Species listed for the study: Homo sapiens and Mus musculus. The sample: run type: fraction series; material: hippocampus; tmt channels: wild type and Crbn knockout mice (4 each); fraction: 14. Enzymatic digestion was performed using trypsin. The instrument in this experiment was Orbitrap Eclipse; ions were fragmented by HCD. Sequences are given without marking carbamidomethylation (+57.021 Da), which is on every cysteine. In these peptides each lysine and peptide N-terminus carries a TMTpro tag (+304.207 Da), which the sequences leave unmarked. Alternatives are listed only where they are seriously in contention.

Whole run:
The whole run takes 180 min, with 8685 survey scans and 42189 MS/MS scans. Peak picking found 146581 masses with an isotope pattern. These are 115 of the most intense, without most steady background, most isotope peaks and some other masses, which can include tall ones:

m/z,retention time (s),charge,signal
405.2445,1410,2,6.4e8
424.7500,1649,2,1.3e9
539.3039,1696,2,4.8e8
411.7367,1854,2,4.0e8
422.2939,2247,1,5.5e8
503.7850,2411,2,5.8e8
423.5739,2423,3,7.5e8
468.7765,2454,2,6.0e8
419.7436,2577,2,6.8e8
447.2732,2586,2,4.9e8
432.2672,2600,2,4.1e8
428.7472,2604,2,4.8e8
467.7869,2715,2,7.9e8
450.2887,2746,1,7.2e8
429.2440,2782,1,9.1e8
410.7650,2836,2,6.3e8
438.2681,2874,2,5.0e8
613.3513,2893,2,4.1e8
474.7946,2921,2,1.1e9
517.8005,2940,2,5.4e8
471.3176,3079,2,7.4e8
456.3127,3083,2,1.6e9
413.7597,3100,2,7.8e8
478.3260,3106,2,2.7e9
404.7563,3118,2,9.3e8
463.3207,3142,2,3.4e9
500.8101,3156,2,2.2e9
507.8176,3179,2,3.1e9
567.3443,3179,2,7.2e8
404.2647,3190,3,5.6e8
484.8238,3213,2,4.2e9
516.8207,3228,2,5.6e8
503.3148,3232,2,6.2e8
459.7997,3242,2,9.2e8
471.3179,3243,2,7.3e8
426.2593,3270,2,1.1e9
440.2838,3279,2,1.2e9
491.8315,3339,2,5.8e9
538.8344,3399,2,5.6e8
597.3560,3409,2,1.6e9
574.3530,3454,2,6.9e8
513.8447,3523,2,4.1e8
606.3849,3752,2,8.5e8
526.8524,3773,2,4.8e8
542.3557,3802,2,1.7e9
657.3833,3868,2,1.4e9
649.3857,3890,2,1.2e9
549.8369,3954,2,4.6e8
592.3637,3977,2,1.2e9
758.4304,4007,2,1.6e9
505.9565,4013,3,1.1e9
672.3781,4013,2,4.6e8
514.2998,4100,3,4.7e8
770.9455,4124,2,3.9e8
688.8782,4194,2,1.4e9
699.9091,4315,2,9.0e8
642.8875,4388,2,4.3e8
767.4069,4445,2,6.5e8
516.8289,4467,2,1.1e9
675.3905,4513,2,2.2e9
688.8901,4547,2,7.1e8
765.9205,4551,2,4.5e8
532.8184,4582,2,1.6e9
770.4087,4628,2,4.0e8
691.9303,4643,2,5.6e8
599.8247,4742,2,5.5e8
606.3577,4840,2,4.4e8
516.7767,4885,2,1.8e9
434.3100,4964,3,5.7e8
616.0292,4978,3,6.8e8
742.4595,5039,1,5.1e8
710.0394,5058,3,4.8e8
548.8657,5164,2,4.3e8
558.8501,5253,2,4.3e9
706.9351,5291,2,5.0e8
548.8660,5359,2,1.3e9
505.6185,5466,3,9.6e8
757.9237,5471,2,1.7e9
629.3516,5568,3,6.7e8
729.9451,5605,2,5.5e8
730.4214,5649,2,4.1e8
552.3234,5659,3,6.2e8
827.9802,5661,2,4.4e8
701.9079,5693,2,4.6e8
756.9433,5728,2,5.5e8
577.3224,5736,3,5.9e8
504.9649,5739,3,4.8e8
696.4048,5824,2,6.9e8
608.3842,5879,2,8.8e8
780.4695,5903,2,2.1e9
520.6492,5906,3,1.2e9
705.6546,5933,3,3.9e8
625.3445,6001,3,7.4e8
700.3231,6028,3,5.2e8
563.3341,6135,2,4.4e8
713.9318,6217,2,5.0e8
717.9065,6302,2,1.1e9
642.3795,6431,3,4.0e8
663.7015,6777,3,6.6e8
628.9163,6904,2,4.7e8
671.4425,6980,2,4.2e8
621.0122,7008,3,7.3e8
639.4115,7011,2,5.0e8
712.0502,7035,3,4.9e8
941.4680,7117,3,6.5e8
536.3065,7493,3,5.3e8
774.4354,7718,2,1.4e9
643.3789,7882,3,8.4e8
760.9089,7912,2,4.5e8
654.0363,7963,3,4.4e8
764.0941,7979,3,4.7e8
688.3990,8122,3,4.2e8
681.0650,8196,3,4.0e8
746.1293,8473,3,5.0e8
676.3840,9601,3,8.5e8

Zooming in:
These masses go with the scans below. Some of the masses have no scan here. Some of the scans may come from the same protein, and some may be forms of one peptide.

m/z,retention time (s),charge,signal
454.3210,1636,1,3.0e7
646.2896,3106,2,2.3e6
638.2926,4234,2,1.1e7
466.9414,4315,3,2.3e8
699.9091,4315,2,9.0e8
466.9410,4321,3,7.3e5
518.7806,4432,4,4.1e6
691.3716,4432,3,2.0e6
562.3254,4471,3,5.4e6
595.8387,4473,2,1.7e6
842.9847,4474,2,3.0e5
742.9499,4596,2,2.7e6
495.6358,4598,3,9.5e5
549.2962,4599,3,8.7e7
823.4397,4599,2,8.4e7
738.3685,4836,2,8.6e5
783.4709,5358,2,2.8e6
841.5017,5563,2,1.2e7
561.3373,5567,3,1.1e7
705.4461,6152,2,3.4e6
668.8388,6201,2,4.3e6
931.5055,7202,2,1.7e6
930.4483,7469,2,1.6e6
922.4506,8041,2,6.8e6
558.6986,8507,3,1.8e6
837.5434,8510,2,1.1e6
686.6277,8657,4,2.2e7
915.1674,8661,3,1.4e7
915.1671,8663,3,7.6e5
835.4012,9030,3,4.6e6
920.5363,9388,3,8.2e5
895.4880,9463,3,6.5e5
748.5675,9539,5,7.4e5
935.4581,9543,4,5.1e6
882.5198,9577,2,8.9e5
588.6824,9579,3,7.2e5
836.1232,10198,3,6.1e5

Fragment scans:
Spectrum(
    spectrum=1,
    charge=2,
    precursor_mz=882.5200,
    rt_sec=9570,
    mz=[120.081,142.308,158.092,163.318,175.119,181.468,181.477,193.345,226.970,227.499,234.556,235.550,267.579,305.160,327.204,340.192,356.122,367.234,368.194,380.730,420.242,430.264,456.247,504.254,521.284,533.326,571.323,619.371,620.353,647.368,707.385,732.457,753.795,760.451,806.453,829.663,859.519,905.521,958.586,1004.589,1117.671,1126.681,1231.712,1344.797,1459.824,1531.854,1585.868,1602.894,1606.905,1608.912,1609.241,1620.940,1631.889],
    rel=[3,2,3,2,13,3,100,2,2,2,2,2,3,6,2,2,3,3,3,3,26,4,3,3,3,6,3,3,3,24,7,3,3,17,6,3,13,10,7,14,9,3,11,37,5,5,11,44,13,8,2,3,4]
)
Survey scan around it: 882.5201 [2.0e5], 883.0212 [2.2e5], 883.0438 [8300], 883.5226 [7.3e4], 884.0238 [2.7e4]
First choice: DLNIVVVSVAGAFR
Certainty: 0.99
Lower-ranked matches: none found
Annotated peaks:
mz,ion
120.081,imm. F
158.092,y1-NH3+
175.119,y1+
305.160,y2-NH3+
327.204,internal NIV
420.242,b1+
504.254,y5-NH3+
521.284,y5+
533.326,b2+
619.371,a3+
620.353,y6+
647.368,b3+
707.385,y7+
732.457,a4+
760.451,b4+
806.453,y8+
859.519,b5+
905.521,y9+
958.586,b6+
1004.589,y10+
1117.671,y11+
1126.681,b8-H2O+
1231.712,y12+
1344.797,y13+

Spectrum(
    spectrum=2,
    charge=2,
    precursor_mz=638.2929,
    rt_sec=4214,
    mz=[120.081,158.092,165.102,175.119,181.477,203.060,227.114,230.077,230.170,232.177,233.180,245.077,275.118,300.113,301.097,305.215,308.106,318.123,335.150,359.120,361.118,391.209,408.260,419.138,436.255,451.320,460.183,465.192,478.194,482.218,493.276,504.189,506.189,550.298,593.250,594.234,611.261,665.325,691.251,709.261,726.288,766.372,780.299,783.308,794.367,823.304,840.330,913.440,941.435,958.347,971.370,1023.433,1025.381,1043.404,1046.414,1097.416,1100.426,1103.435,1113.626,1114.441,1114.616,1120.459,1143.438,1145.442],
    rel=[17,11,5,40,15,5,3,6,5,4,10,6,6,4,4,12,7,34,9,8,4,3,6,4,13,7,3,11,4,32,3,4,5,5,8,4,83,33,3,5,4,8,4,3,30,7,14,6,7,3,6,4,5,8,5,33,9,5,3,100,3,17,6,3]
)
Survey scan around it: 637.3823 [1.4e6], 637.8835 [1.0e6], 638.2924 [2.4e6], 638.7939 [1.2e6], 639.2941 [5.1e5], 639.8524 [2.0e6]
First choice: MGGDEFCR
Certainty: 0.99
Lower-ranked matches: none found
Annotated peaks:
mz,ion
120.081,imm. F
158.092,y1-NH3+
175.119,y1+
230.077,internal GGD
245.077,internal DE
305.215,cleaved tag
308.106,internal FC
318.123,y2-NH3+
335.150,y2+
359.120,internal GGDE
408.260,a1+
436.255,b1+
465.192,y3-NH3+
482.218,y3+
493.276,b2+
550.298,b3+
593.250,y4-H2O+
594.234,y4-NH3+
611.261,y4+
665.325,b4+
709.261,y5-NH3+
726.288,y5+
766.372,a5+
783.308,y6+
794.367,b5+
823.304,y7-NH3+
840.330,y7+
913.440,a6+
941.435,b6+

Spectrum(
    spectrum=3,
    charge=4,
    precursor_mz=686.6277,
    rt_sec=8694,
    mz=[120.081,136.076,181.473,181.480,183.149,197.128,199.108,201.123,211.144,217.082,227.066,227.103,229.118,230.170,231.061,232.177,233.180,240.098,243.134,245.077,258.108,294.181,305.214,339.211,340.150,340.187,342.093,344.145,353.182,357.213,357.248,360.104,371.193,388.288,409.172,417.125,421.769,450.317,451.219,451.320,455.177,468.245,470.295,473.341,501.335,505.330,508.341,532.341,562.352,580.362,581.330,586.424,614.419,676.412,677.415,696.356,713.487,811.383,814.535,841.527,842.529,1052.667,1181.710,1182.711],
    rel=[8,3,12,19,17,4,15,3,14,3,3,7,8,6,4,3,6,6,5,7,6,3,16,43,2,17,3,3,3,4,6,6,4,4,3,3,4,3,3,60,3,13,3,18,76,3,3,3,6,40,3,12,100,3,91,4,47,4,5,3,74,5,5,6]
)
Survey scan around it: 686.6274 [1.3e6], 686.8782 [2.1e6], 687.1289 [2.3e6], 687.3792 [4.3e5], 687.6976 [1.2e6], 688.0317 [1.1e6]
First choice: PVIVEPLEQLDDEDGLPEK
Certainty: 0.99
Lower-ranked matches: none found
Annotated peaks:
mz,ion
183.149,internal PL-CO
199.108,internal EP-CO
201.123,internal VE-CO
211.144,internal PL
217.082,internal DE-CO
227.066,internal DE-H2O
227.103,internal EP
229.118,internal VE
231.061,internal DD
240.098,internal EQ-H2O
243.134,internal LE
245.077,internal DE
258.108,internal EQ
305.214,cleaved tag
339.211,y3++
340.187,internal EPL
342.093,internal DDE-H2O
344.145,internal LDD
353.182,internal LEQ-H2O
360.104,internal DDE
371.193,internal LEQ
417.125,internal DEDG
451.320,y1+
468.245,internal PLEQ
473.341,a2+
501.335,b2+
562.352,y2-H2O+
580.362,y2+
581.330,internal PLEQL
586.424,a3+
614.419,b3+
677.415,y3+
696.356,internal PLEQLD
713.487,b4+
814.535,a5+
842.529,b5+
1052.667,b7+
1181.710,b8+
1182.711,b8+ isotope

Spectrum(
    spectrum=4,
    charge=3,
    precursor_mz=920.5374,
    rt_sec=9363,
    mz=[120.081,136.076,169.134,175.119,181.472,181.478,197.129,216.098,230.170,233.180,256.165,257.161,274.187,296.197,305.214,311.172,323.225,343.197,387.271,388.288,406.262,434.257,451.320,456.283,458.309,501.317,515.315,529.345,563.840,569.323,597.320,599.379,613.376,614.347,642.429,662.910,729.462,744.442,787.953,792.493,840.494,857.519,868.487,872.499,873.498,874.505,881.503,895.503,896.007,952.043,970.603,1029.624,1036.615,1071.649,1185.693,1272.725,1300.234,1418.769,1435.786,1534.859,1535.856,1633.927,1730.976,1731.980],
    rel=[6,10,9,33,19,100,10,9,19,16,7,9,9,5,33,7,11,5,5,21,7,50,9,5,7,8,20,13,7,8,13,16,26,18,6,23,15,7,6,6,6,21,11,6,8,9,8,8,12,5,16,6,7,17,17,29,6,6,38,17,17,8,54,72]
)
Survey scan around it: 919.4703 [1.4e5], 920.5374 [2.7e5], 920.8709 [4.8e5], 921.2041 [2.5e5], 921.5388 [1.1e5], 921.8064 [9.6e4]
First choice: Q[+0.9840]YKPVVYSNTIQSLAAIVR
Certainty: 0.99
Lower-ranked matches: none found
Annotated peaks:
mz,ion
136.076,imm. Y
169.134,internal PV-CO
175.119,y1+
197.129,internal PV
216.098,internal NT
256.165,internal LAA
257.161,y2-NH3+
274.187,y2+
296.197,internal PVV
305.214,cleaved tag
343.197,internal TIQ
387.271,y3+
406.262,a1+
434.257,b1+
458.309,y4+
515.315,b3++
529.345,y5+
563.840,b4++
569.323,a2+
597.320,b2+
613.376,b5++
642.429,y6+
662.910,b6++
729.462,y7+
744.442,b7++
787.953,b8++
792.493,internal YKPV
840.494,y8-NH3+
857.519,y8+
895.503,b10++
896.007,b10++ isotope
952.043,b11++
970.603,y9+
1029.624,b3+
1071.649,y10+
1185.693,y11+
1272.725,y12+
1418.769,y13-NH3+
1435.786,y13+
1534.859,y14+
1535.856,y14+ isotope
1633.927,y15+
1730.976,y16+
1731.980,y16+ isotope

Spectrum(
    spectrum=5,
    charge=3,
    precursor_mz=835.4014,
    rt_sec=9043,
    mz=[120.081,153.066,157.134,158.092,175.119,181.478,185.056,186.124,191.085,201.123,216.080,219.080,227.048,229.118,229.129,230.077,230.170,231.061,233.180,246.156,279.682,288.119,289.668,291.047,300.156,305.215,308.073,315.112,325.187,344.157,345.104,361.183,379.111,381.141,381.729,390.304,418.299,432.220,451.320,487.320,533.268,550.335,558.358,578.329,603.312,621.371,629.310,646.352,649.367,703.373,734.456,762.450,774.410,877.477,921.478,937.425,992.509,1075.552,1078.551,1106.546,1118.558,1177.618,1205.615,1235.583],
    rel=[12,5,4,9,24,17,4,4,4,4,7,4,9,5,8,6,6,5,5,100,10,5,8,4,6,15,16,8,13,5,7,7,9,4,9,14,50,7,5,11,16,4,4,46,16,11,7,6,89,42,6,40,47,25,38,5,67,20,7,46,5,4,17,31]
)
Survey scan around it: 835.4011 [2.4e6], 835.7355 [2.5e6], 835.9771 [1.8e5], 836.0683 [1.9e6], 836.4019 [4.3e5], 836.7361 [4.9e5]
First choice: ICALDDNVCM[+15.9949]AFAGLTADAR
Certainty: 0.99
Lower-ranked matches: none found
Annotated peaks:
mz,ion
120.081,imm. F
158.092,y1-NH3+
175.119,y1+
191.085,internal M[+15.9949]A-CO
201.123,internal LD-CO
219.080,internal M[+15.9949]A
229.118,internal LD
229.129,y2-NH3+
230.077,internal DN
231.061,internal DD
246.156,y2+
288.119,internal TAD
300.156,internal ALD
305.215,cleaved tag
308.073,internal CM[+15.9949]
344.157,y3-NH3+
345.104,internal DDN
361.183,y3+
379.111,internal CM[+15.9949]A
390.304,a1+
418.299,b1+
432.220,y4+
533.268,y5+
550.335,a2+
578.329,b2+
621.371,a3+
646.352,y6+
649.367,b3+
703.373,y7+
734.456,a4+
762.450,b4+
774.410,y8+
877.477,b5+
921.478,y9+
992.509,b6+
1075.552,y11-CH4SO+
1078.551,a7+
1106.546,b7+
1177.618,a8+
1205.615,b8+
1235.583,y12-CH4SO+

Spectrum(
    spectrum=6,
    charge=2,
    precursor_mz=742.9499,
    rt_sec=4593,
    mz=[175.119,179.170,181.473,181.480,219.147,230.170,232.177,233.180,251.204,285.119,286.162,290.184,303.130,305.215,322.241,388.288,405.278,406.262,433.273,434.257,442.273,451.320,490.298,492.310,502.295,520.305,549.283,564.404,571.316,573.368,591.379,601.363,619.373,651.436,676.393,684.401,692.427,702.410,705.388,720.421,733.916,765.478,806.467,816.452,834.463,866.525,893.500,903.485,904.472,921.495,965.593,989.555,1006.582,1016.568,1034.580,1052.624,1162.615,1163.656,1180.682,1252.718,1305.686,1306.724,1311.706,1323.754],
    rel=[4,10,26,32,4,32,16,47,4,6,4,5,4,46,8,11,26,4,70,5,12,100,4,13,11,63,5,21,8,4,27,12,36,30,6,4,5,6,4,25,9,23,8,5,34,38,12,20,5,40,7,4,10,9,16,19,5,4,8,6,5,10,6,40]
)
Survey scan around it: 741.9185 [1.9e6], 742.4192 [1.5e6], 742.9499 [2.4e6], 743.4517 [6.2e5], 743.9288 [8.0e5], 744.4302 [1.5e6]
First choice: QSVTNSIK
Certainty: 0.99
Lower-ranked matches: none found
Annotated peaks:
mz,ion
285.119,internal TNS-H2O
303.130,internal TNS
305.215,cleaved tag
405.278,a1+
433.273,b1+
451.320,y1+
492.310,a2+
502.295,b2-H2O+
520.305,b2+
564.404,y2+
591.379,a3+
601.363,b3-H2O+
619.373,b3+
651.436,y3+
692.427,a4+
702.410,b4-H2O+
720.421,b4+
765.478,y4+
806.467,a5+
816.452,b5-H2O+
834.463,b5+
866.525,y5+
893.500,a6+
903.485,b6-H2O+
904.472,b6-NH3+
921.495,b6+
965.593,y6+
1006.582,a7+
1016.568,b7-H2O+
1034.580,b7+
1052.624,y7+

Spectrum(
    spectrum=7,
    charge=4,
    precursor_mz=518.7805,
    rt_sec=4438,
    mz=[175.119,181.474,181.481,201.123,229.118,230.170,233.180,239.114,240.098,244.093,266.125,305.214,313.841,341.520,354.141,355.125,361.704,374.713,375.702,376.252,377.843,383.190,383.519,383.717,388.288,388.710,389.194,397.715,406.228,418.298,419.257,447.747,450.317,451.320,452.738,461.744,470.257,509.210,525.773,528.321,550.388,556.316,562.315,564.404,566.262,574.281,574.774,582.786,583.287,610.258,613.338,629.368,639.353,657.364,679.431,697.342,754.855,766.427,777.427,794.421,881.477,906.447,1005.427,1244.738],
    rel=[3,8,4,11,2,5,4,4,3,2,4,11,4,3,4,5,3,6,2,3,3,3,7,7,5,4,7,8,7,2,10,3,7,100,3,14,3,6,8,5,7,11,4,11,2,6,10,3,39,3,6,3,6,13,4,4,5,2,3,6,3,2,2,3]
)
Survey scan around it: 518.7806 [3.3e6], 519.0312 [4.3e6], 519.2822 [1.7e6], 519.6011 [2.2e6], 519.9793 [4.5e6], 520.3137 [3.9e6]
First choice: NHTHQQDIDDLK
Certainty: 0.99
Lower-ranked matches: none found
Annotated peaks:
mz,ion
201.123,internal DI-CO
229.118,internal DI
239.114,internal HT
244.093,internal QD
266.125,internal HQ
305.214,cleaved tag
388.710,b4-H2O++
389.194,b7+++
397.715,b4++
419.257,b1+
451.320,y1+
452.738,b5-H2O++
461.744,b5++
509.210,internal HQQD
525.773,b6++
528.321,a2+
556.316,b2+
564.404,y2+
574.281,b7-H2O++
574.774,b7-NH3++
583.287,b7++
629.368,a3+
639.353,b3-H2O+
657.364,b3+
679.431,y3+
697.342,b9++
754.855,b10++
766.427,a4+
777.427,y4-NH3+
794.421,b4+

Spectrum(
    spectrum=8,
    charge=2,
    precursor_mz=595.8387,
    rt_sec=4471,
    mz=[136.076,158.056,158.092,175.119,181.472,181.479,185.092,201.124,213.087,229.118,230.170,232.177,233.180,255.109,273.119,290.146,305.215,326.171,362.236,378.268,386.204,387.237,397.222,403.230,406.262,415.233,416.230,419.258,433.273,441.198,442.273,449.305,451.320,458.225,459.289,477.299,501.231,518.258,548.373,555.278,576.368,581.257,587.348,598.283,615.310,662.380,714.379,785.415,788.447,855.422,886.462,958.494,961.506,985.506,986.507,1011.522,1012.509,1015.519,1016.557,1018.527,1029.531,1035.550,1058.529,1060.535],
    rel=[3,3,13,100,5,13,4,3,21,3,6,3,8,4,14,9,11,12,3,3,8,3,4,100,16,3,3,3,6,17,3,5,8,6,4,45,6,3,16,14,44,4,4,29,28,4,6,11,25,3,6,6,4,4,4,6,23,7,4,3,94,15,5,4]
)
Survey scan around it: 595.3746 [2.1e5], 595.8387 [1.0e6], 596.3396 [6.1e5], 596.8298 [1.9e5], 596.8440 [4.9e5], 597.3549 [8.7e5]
First choice: TAVPDLDR
Certainty: 0.99
Lower-ranked matches: none found
Annotated peaks:
mz,ion
158.092,y1-NH3+
175.119,y1+
185.092,internal PD-CO
201.124,internal DL-CO
213.087,internal PD
229.118,internal DL
273.119,y2-NH3+
290.146,y2+
305.215,cleaved tag
326.171,internal PDL
378.268,a1+
386.204,y3-NH3+
403.230,y3+
406.262,b1+
441.198,internal PDLD
449.305,a2+
459.289,b2-H2O+
477.299,b2+
501.231,y4-NH3+
518.258,y4+
548.373,a3+
576.368,b3+
598.283,y5-NH3+
615.310,y5+
714.379,y6+
785.415,y7+
788.447,b5+
1016.557,b7+

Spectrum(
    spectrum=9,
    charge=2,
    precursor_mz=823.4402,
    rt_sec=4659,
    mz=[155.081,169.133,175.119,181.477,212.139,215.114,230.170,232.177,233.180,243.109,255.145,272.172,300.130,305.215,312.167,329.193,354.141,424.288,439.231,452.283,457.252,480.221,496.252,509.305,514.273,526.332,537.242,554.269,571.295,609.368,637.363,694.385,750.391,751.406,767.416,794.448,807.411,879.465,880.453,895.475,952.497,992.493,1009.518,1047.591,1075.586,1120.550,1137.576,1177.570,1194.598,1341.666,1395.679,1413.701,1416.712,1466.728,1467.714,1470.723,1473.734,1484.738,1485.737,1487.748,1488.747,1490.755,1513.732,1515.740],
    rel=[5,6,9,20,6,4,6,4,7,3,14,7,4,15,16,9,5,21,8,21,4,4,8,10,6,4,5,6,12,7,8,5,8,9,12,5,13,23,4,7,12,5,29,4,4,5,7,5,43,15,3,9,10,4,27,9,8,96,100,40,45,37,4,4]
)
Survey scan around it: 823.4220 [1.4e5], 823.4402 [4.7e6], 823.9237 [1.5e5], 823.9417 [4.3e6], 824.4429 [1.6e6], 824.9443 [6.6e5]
First choice: FGQGGAGPVGGQGPR
Certainty: 0.99
Lower-ranked matches: none found
Annotated peaks:
mz,ion
175.119,y1+
243.109,internal GQG
255.145,y2-NH3+
272.172,y2+
300.130,internal GQGG
305.215,cleaved tag
312.167,y3-NH3+
329.193,y3+
424.288,a1+
439.231,internal PVGGQ
452.283,b1+
457.252,y4+
496.252,internal PVGGQG
509.305,b2+
514.273,y5+
554.269,y6-NH3+
571.295,y6+
609.368,a3+
637.363,b3+
694.385,b4+
750.391,y8-NH3+
751.406,b5+
767.416,y8+
807.411,y9-NH3+
879.465,b7+
895.475,y10+
952.497,y11+
992.493,y12-NH3+
1009.518,y12+
1047.591,a9+
1075.586,b9+
1120.550,y13-NH3+
1137.576,y13+
1177.570,y14-NH3+
1194.598,y14+

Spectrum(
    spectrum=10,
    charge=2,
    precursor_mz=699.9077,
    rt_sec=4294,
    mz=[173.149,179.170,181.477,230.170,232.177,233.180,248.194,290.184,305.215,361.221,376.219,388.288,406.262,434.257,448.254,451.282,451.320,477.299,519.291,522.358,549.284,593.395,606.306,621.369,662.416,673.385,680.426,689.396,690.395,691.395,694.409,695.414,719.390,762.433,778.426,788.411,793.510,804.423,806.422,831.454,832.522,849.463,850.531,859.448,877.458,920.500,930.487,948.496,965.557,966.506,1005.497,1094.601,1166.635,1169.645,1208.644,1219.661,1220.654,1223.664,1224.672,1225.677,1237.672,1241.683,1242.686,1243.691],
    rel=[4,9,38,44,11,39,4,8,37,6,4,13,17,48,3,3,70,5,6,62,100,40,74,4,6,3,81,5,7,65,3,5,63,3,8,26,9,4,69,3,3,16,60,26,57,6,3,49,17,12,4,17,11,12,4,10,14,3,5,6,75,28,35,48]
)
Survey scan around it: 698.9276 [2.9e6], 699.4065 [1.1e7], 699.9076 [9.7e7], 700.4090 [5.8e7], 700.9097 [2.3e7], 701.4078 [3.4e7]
First choice: EDGISAAK
Certainty: 0.99
Lower-ranked matches: none found
Annotated peaks:
mz,ion
305.215,cleaved tag
406.262,a1+
434.257,b1+
451.320,y1+
522.358,y2+
549.284,b2+
593.395,y3+
606.306,b3+
662.416,y4-H2O+
680.426,y4+
691.395,precursor-NH3++
719.390,b4+
778.426,a5+
788.411,b5-H2O+
793.510,y5+
806.422,b5+
832.522,y6-H2O+
849.463,a6+
850.531,y6+
859.448,b6-H2O+
877.458,b6+
920.500,a7+
930.487,b7-H2O+
948.496,b7+
965.557,y7+

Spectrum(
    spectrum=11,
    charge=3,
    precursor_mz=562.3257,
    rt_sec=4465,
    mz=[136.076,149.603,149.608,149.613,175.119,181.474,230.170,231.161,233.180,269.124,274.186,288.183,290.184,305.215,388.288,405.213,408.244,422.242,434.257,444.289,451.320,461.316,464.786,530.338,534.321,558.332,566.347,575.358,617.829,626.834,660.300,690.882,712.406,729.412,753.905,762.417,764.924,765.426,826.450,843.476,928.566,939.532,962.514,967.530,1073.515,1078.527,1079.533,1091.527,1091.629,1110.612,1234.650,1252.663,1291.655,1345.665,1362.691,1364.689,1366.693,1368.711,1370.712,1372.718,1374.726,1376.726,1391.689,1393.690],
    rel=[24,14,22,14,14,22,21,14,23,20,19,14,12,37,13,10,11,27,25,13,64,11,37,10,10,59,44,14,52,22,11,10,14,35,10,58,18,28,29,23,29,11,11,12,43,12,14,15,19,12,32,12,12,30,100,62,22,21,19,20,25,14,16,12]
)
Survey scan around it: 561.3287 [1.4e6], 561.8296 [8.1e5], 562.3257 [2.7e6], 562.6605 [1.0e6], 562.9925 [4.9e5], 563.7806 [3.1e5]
First choice: RNPGNLYDK
Certainty: 0.99
Lower-ranked matches: none found
Annotated peaks:
mz,ion
136.076,imm. Y
231.161,b1++
269.124,internal NPG
288.183,b2++
305.215,cleaved tag
422.242,b5++
451.320,y1+
461.316,b1+
558.332,b2-NH3+
566.347,y2+
575.358,b2+
617.829,b8++
660.300,internal PGNLYD
712.406,b4-NH3+
729.412,y3+
826.450,b5-NH3+
843.476,b5+
939.532,b6-NH3+
1110.612,y7+
1234.650,b8+

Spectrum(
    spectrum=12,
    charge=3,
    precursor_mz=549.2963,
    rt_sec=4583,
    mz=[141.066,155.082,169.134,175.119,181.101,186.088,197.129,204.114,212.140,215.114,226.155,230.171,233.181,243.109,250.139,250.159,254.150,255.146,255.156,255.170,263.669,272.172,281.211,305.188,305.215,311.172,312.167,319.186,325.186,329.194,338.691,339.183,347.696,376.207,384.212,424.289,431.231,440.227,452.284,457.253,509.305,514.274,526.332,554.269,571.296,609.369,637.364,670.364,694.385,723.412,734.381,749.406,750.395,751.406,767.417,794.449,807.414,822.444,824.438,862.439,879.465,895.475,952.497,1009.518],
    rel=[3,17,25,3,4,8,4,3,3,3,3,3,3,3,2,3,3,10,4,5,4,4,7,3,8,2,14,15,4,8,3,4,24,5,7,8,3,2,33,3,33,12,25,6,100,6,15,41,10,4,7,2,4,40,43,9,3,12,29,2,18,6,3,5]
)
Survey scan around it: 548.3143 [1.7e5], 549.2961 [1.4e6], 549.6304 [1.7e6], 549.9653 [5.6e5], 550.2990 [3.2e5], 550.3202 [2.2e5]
Same neutral mass as scan 9, at another charge. Recurring here: scan 9's y3+, y4+, y5+, y6+, y8+, y10+, y11+ and y12+.
First choice: FGQGGAGPVGGQGPR
Certainty: 0.99
Lower-ranked matches: none found
Annotated peaks:
mz,ion
155.082,internal GP
169.134,internal PV-CO
175.119,y1+
186.088,internal GQ
197.129,internal PV
243.109,internal GQG
254.150,internal GPV
255.146,y2-NH3+
272.172,y2+
305.215,cleaved tag
311.172,internal GPVG
312.167,y3-NH3+
325.186,internal AGPV
329.194,y3+
384.212,y8++
424.289,a1+
440.227,y4-NH3+
452.284,b1+
457.253,y4+
509.305,b2+
514.274,y5+
554.269,y6-NH3+
571.296,y6+
609.369,a3+
637.364,b3+
670.364,y7+
694.385,b4+
723.412,a5+
734.381,b5-NH3+
750.395,y8-NH3+
751.406,b5+
767.417,y8+
794.449,a6+
807.414,y9-NH3+
822.444,b6+
824.438,y9+
862.439,b7-NH3+
879.465,b7+
895.475,y10+
952.497,y11+
1009.518,y12+

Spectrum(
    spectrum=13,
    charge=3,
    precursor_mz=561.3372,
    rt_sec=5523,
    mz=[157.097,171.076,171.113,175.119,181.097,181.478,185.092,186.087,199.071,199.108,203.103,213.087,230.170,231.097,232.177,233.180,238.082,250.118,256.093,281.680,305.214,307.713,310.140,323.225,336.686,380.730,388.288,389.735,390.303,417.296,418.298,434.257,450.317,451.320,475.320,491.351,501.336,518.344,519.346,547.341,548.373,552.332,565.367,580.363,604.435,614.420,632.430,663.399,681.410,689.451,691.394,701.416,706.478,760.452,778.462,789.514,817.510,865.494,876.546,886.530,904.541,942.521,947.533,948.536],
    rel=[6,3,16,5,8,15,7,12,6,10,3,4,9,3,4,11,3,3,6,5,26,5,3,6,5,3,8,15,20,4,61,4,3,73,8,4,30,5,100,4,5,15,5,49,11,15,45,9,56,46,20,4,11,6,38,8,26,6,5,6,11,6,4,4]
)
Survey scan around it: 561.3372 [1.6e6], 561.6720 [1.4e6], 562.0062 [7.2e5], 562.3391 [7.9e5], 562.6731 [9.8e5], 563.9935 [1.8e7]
First choice: ITIGQSPTEK
Certainty: 0.99
Lower-ranked matches: none found
Annotated peaks:
mz,ion
157.097,internal SP-CO
171.113,internal IG
181.097,internal PT-H2O
185.092,internal SP
186.087,internal GQ
199.108,internal PT
203.103,internal TE-CO
213.087,internal TE-H2O
231.097,internal TE
281.680,y2-H2O++
305.214,cleaved tag
380.730,y4-H2O++
389.735,y4++
390.303,a1+
418.298,b1+
451.320,y1+
491.351,a2+
501.336,b2-H2O+
519.346,b2+
580.363,y2+
604.435,a3+
614.420,b3-H2O+
632.430,b3+
663.399,y3-H2O+
681.410,y3+
689.451,b4+
760.452,y4-H2O+
778.462,y4+
789.514,a5+
817.510,b5+
865.494,y5+
876.546,a6+
886.530,b6-H2O+
904.541,b6+

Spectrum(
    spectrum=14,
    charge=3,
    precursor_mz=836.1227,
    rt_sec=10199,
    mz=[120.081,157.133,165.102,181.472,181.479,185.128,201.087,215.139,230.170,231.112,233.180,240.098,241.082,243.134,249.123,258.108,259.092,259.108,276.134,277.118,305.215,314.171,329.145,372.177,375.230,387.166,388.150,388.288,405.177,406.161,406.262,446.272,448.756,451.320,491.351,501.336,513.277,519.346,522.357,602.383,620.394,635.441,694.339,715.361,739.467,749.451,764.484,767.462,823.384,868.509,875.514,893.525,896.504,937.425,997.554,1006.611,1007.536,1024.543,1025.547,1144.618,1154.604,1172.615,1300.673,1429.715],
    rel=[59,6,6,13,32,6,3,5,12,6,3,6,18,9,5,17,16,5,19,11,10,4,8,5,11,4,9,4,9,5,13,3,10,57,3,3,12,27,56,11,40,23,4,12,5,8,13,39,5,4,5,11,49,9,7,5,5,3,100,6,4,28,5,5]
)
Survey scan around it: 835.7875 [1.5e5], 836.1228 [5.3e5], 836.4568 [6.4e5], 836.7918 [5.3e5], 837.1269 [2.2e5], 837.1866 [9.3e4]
First choice: TITFEQ[+0.9840]FQEALEELAK
Certainty: 0.99
Lower-ranked matches: none found
Annotated peaks:
mz,ion
120.081,imm. F
157.133,internal AL-CO
185.128,internal AL
201.087,internal EA
215.139,internal IT
231.112,internal TF-H2O
240.098,internal QE-H2O
241.082,internal EQ[+0.9840]-H2O
243.134,internal LE
249.123,internal TF
258.108,internal QE
259.092,internal EQ[+0.9840]
259.108,internal FE-H2O
276.134,internal FQ
277.118,internal FE
305.215,cleaved tag
314.171,internal EAL
329.145,internal QEA
372.177,internal LEE
388.150,internal FEQ[+0.9840]-H2O
405.177,internal Q[+0.9840]FQ
406.161,internal FEQ[+0.9840]
406.262,b1+
451.320,y1+
491.351,a2+
501.336,b2-H2O+
519.346,b2+
522.357,y2+
602.383,b3-H2O+
620.394,b3+
635.441,y3+
739.467,a4+
749.451,b4-H2O+
764.484,y4+
767.462,b4+
868.509,a5+
875.514,y5-H2O+
893.525,y5+
896.504,b5+
997.554,a6+
1006.611,y6+
1007.536,b6-H2O+
1025.547,b6+
1144.618,a7+
1154.604,b7-H2O+
1172.615,b7+
1300.673,b8+
1429.715,b9+

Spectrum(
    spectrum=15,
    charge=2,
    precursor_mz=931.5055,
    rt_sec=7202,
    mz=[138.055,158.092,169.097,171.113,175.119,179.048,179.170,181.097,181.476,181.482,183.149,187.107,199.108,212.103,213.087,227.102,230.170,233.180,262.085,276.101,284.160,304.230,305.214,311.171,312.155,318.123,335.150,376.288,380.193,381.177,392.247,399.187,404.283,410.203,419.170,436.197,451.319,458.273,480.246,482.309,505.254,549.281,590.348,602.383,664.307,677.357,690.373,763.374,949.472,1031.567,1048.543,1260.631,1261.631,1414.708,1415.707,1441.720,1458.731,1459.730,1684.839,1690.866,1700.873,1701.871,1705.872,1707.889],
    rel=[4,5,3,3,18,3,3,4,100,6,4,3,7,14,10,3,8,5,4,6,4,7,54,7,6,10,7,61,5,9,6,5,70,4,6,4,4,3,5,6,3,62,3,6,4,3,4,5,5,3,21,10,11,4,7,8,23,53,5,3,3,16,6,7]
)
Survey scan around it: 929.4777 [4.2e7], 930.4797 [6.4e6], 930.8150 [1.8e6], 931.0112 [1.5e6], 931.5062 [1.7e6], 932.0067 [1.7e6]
First choice: VPTPDVSVVDLTCR
Certainty: 0.99
Lower-ranked matches: none found
Annotated peaks:
mz,ion
158.092,y1-NH3+
169.097,internal VS-H2O
171.113,internal PT-CO
175.119,y1+
181.097,internal PT-H2O
187.107,internal VS
199.108,internal PT
213.087,internal PD
262.085,internal TC
305.214,cleaved tag
312.155,internal PDV
318.123,y2-NH3+
335.150,y2+
376.288,a1+
399.187,internal PDVS
404.283,b1+
419.170,y3-NH3+
436.197,y3+
549.281,y4+
602.383,b3+
664.307,y5+
763.374,y6+
949.472,y8+
1048.543,y9+
1260.631,y11+
1261.631,y11+ isotope
1458.731,y13+

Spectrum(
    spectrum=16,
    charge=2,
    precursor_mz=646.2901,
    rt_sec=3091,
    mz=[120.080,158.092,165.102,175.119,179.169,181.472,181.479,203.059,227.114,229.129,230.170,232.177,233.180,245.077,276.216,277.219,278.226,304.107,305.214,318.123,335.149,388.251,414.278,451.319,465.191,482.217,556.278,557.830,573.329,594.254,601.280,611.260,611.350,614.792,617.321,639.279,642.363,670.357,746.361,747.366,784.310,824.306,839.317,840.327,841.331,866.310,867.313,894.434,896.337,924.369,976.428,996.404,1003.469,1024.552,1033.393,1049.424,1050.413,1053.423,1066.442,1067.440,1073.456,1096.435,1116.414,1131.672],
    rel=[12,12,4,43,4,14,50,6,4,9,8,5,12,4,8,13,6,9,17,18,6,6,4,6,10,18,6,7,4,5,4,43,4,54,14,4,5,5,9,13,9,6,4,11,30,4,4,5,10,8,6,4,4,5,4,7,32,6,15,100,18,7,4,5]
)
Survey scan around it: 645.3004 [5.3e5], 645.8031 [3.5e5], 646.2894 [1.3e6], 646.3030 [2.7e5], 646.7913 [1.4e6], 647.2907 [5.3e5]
Relative to scan 2, the neutral mass is about 15.99 Da heavier. Recurring here: scan 2's y1+, y2+, y3+, y4+ and y7+.
First choice: M[+15.9949]GGDEFCR
Certainty: 0.99
Lower-ranked matches: none found
Annotated peaks:
mz,ion
120.080,imm. F
158.092,y1-NH3+
175.119,y1+
305.214,cleaved tag
318.123,y2-NH3+
335.149,y2+
465.191,y3-NH3+
482.217,y3+
611.260,y4+
617.321,b4-CH4SO+
746.361,b5-CH4SO+
840.327,y7+

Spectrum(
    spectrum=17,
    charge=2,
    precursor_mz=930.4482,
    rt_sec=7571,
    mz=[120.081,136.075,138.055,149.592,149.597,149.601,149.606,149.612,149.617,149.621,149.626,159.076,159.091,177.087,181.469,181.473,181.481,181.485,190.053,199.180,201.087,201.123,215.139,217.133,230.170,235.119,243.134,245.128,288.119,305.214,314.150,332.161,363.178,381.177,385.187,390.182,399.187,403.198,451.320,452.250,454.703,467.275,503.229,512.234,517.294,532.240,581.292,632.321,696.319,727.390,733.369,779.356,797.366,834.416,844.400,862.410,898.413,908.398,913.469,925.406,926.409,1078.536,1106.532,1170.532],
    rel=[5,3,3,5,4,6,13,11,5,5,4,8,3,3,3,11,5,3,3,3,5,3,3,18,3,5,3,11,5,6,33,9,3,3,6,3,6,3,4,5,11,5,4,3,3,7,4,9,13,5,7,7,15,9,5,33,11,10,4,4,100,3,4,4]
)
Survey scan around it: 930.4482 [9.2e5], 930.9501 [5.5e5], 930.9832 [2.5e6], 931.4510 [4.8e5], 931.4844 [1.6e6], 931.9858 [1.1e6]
First choice: M[+15.9949]EDTEPFSAELLSA
Certainty: 0.99
Lower-ranked matches: none found
Annotated peaks:
mz,ion
120.081,imm. F
159.076,y2-H2O+
177.087,y2+
288.119,internal SAE
305.214,cleaved tag
314.150,internal PFS-H2O
332.161,internal PFS
403.198,internal PFSA
452.250,b1+
517.294,b2-CH4SO+
532.240,internal PFSAE
581.292,b2+
632.321,b3-CH4SO+
696.319,b3+
733.369,b4-CH4SO+
779.356,b4-H2O+
797.366,b4+
862.410,b5-CH4SO+
898.413,a5+
908.398,b5-H2O+
926.409,b5+
1106.532,b7-CH4SO+
1170.532,b7+

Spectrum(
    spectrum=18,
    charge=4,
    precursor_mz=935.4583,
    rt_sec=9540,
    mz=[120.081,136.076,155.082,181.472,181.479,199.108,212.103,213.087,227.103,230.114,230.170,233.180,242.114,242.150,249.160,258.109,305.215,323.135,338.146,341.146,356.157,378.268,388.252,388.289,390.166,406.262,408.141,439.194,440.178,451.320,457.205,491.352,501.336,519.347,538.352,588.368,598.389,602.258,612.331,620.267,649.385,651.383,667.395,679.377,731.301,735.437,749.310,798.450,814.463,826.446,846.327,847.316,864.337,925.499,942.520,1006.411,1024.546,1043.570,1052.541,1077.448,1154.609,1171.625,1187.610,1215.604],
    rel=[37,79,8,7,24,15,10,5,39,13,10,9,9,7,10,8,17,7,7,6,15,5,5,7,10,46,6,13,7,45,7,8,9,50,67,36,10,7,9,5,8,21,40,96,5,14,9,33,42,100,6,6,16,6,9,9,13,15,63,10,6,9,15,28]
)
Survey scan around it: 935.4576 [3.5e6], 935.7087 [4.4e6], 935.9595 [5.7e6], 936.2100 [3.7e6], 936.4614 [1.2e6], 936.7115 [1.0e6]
First choice: TICFPEYPGSNTYEDAAAYIQTQFESK
Certainty: 0.99
Lower-ranked matches: none found
Annotated peaks:
mz,ion
120.081,imm. F
136.076,imm. Y
155.082,internal PG
199.108,internal PE-CO
212.103,internal QT-H2O
227.103,internal PE
230.114,internal QT
242.114,internal PGS
242.150,internal IQ
258.109,internal DAA
305.215,cleaved tag
356.157,internal PGSN
378.268,a1+
390.166,internal PEY
406.262,b1+
408.141,internal YED
451.320,y1+
457.205,internal PGSNT
491.352,a2+
501.336,b2-H2O+
519.347,b2+
538.352,y2+
620.267,internal PGSNTY
649.385,y3-H2O+
651.383,a3+
667.395,y3+
679.377,b3+
798.450,a4+
814.463,y4+
826.446,b4+
925.499,y5-NH3+
942.520,y5+
1024.546,a6+
1043.570,y6+
1052.541,b6+
1154.609,y7-NH3+
1171.625,y7+
1187.610,a7+
1215.604,b7+

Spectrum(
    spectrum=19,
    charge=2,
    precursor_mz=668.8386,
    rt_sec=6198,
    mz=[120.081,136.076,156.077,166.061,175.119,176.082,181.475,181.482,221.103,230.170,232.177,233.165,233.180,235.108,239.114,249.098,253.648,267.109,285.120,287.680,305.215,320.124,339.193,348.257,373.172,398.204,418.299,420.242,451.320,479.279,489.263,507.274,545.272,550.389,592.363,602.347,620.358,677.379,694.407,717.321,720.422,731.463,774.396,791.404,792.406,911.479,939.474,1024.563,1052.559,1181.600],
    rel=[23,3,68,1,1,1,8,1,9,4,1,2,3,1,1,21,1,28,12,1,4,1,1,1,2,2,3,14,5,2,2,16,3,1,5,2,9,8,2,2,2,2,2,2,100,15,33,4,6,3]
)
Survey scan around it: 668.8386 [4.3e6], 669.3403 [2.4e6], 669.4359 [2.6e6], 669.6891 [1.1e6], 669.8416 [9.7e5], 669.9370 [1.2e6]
First choice: DSLGDFIEH
Certainty: 0.99
Lower-ranked matches: none found
Annotated peaks:
mz,ion
120.081,imm. F
156.077,y1+
267.109,y2-H2O+
285.120,y2+
305.215,cleaved tag
320.124,internal GDF
373.172,internal SLGD
398.204,y3+
420.242,b1+
479.279,a2+
489.263,b2-H2O+
507.274,b2+
545.272,y4+
592.363,a3+
602.347,b3-H2O+
620.358,b3+
677.379,b4+
717.321,y6+
774.396,b5-H2O+
792.406,b5+
911.479,a6+
939.474,b6+
1024.563,a7+
1052.559,b7+
1181.600,b8+

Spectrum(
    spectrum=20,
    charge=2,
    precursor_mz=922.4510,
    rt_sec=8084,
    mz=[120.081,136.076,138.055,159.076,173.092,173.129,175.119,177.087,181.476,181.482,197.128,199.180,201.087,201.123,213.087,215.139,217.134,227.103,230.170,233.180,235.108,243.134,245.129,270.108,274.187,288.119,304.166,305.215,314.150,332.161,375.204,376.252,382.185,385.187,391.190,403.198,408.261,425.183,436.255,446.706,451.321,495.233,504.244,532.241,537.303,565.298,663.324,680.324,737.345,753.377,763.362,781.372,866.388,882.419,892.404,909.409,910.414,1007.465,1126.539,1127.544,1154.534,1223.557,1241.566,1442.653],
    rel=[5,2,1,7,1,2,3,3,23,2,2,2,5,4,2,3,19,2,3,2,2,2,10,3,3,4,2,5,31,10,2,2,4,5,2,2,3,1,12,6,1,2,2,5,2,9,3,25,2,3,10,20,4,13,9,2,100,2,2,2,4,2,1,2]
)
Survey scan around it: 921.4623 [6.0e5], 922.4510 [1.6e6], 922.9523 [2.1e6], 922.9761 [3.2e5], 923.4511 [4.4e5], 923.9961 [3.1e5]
Against scan 17, this peptide measures about 15.99 Da lighter. The peaks in common include scan 17's y2+. Shifted by that mass: scan 17's b1+ to 436.255, b2+ to 565.298, b3+ to 680.324, b4+ to 781.372, b5+ to 910.414.
First choice: MEDTEPFSAELLSA
Certainty: 0.99
Lower-ranked matches: none found
Annotated peaks:
mz,ion
120.081,imm. F
159.076,y2-H2O+
173.092,internal AE-CO
173.129,internal LS-CO
177.087,y2+
201.087,internal AE
201.123,internal LS
215.139,internal EL-CO
217.134,internal PF-CO
227.103,internal EP
235.108,internal FS
243.134,internal EL
245.129,internal PF
270.108,internal SAE-H2O
288.119,internal SAE
305.215,cleaved tag
314.150,internal PFS-H2O
332.161,internal PFS
403.198,internal PFSA
408.261,a1+
436.255,b1+
532.241,internal PFSAE
537.303,a2+
565.298,b2+
680.324,b3+
753.377,a4+
763.362,b4-H2O+
781.372,b4+
882.419,a5+
892.404,b5-H2O+
910.414,b5+
1007.465,b6+
1126.539,a7+
1154.534,b7+
1223.557,b8-H2O+
1241.566,b8+

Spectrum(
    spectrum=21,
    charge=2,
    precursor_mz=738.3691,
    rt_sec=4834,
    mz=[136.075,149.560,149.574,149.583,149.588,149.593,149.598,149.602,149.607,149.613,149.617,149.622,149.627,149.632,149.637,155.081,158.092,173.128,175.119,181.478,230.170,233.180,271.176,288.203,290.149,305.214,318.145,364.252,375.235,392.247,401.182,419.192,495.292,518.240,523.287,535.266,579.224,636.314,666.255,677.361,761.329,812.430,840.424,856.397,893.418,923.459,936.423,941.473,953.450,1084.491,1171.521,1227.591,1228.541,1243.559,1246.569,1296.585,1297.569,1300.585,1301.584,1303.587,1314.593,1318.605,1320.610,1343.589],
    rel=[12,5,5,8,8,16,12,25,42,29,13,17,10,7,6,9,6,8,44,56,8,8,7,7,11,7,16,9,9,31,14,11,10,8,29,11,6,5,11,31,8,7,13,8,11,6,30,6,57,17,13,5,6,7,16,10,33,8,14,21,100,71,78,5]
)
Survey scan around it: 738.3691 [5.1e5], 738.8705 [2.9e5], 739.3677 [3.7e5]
First choice: SMPGYTCSIR
Certainty: 0.99
Lower-ranked matches: none found
Annotated peaks:
mz,ion
136.075,imm. Y
158.092,y1-NH3+
175.119,y1+
271.176,y2-NH3+
288.203,y2+
305.214,cleaved tag
318.145,internal PGY
364.252,a1+
375.235,y3+
392.247,b1+
419.192,internal PGYT
495.292,a2+
518.240,y4-NH3+
523.287,b2+
535.266,y4+
579.224,internal PGYTC
636.314,y5+
666.255,internal PGYTCS
677.361,b4+
812.430,a5+
840.424,b5+
856.397,y7+
923.459,b6-H2O+
936.423,y8-NH3+
941.473,b6+
953.450,y8+
1084.491,y9+

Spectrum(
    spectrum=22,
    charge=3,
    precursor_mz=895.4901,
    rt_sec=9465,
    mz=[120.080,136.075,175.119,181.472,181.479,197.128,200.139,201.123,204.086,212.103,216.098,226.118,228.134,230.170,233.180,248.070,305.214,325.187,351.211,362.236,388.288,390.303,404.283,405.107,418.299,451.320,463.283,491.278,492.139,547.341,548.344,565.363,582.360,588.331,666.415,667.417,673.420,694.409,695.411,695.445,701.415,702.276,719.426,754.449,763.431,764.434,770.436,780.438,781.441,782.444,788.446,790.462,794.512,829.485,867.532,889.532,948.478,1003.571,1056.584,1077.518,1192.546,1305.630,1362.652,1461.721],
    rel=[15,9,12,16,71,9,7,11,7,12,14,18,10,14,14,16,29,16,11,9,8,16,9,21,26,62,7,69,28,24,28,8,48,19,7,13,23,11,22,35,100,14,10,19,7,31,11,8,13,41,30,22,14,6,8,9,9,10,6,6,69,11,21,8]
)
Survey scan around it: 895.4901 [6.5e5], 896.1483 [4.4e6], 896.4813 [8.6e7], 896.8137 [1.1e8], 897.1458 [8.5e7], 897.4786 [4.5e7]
First choice: GEPISCEDLGVSGALTVLMK
Certainty: 0.99
Lower-ranked matches: none found
Annotated peaks:
mz,ion
201.123,internal IS
216.098,internal SGA
248.070,internal SC
305.214,cleaved tag
362.236,b1+
405.107,internal CED
451.320,y1+
463.283,a2+
491.278,b2+
492.139,internal SCED
582.360,y2+
588.331,b3+
673.420,a4+
695.445,y3+
701.415,b4+
702.276,internal PISCED
770.436,b5-H2O+
788.446,b5+
794.512,y4+
948.478,b6+
1077.518,b7+
1192.546,b8+
1305.630,b9+
1362.652,b10+
1461.721,b11+

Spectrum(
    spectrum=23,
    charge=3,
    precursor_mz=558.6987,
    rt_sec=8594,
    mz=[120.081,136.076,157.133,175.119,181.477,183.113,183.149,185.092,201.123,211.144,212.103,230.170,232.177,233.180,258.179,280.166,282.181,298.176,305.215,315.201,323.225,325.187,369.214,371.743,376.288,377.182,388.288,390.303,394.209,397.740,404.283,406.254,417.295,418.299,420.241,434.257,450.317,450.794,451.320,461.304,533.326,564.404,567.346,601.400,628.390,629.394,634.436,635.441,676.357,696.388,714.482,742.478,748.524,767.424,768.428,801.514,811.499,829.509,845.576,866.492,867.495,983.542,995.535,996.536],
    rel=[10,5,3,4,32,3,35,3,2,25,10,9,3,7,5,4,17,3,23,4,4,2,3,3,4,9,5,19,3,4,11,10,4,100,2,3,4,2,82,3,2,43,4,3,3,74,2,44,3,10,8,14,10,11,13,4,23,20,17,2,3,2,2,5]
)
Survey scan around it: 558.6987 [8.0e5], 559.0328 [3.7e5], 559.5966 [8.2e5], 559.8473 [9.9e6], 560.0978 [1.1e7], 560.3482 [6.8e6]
First choice: LPNLSPLAIK
Certainty: 0.99
Lower-ranked matches: none found
Annotated peaks:
mz,ion
183.113,internal LS-H2O
183.149,internal PL-CO
185.092,internal SP
201.123,internal LS
211.144,internal PL
212.103,internal PN
280.166,internal LSP-H2O
282.181,internal PLA
298.176,internal LSP
305.215,cleaved tag
325.187,internal PNL
369.214,internal SPLA
390.303,a1+
418.299,b1+
451.320,y1+
564.404,y2+
601.400,a3+
629.394,b3+
635.441,y3+
714.482,a4+
742.478,b4+
748.524,y4+
801.514,a5+
811.499,b5-H2O+
829.509,b5+
845.576,y5+
Looks chimeric with: VYEAVELLK [z=3] - b2+ 567.346, b3+ 696.388, b4+ 767.424, b5+ 866.492, b6+ 995.535

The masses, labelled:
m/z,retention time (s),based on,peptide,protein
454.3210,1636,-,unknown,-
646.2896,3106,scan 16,M[+15.9949]GGDEFCR,Atl2
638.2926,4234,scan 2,MGGDEFCR,Atl2
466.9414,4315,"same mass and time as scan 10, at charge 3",EDGISAAK,Gnao1
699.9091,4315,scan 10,EDGISAAK,Gnao1
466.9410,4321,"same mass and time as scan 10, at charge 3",EDGISAAK,Gnao1
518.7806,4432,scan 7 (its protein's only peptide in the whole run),NHTHQQDIDDLK,Max (rests on one peptide)
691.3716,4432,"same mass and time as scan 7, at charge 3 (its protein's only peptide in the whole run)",NHTHQQDIDDLK,Max (rests on one peptide)
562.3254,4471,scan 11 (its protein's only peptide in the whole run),RNPGNLYDK,Stt3b (rests on one peptide)
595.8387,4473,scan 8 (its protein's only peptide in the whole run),TAVPDLDR,Cdh22 (rests on one peptide)
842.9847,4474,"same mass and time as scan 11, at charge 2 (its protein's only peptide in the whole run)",RNPGNLYDK,Stt3b (rests on one peptide)
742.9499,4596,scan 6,QSVTNSIK,Atl2
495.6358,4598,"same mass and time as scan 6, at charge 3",QSVTNSIK,Atl2
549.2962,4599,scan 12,FGQGGAGPVGGQGPR,Sfpq
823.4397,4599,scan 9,FGQGGAGPVGGQGPR,Sfpq
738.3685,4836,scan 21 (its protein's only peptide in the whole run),SMPGYTCSIR,Twf1 (rests on one peptide)
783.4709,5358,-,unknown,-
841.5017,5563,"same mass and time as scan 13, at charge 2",ITIGQSPTEK,Mthfd1
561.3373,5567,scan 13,ITIGQSPTEK,Mthfd1
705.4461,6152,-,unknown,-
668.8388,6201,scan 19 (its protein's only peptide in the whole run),DSLGDFIEH,Purb (rests on one peptide)
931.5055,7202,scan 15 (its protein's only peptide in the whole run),VPTPDVSVVDLTCR,GAPDHS (rests on one peptide)
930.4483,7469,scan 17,M[+15.9949]EDTEPFSAELLSA,Gnao1
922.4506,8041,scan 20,MEDTEPFSAELLSA,Gnao1
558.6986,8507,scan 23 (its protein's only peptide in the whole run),LPNLSPLAIK,Sgsm1 (rests on one peptide)
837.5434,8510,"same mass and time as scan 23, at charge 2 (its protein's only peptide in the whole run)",LPNLSPLAIK,Sgsm1 (rests on one peptide)
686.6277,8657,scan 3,PVIVEPLEQLDDEDGLPEK,Sfpq
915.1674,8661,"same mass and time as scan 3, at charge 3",PVIVEPLEQLDDEDGLPEK,Sfpq
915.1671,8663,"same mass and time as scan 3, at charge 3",PVIVEPLEQLDDEDGLPEK,Sfpq
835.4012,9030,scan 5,ICALDDNVCM[+15.9949]AFAGLTADAR,Psma7
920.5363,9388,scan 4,Q[+0.9840]YKPVVYSNTIQSLAAIVR,Gnao1
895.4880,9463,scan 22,GEPISCEDLGVSGALTVLMK,Mthfd1
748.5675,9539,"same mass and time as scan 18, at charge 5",TICFPEYPGSNTYEDAAAYIQTQFESK,Gnao1
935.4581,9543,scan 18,TICFPEYPGSNTYEDAAAYIQTQFESK,Gnao1
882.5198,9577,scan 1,DLNIVVVSVAGAFR,Atl2
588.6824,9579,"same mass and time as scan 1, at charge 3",DLNIVVVSVAGAFR,Atl2
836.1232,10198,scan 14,TITFEQ[+0.9840]FQEALEELAK,Tppp

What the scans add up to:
- Scans 1, 2, 6 and 16: 3 peptides of Atlastin-2 (Atl2, Q6PA06). These scans cover residues 91-104, 435-442 and 560-567 of its 583 residues.
- Scans 3, 9 and 12: 2 peptides of Splicing factor, proline- and glutamine-rich (Sfpq, Q8VIJ6). These scans cover residues 436-454 and 659-673 of its 699 residues.
- Scans 4, 10, 17, 18 and 20: 4 peptides of Guanine nucleotide-binding protein G(o) subunit alpha (Gnao1, P18872). These scans cover residues 25-32, 68-86, 114-127 and 285-311 of its 354 residues.
- Scans 13 and 22: 2 peptides of C-1-tetrahydrofolate synthase, cytoplasmic (Mthfd1, Q922D8). These scans cover residues 544-553 and 597-616 of its 935 residues.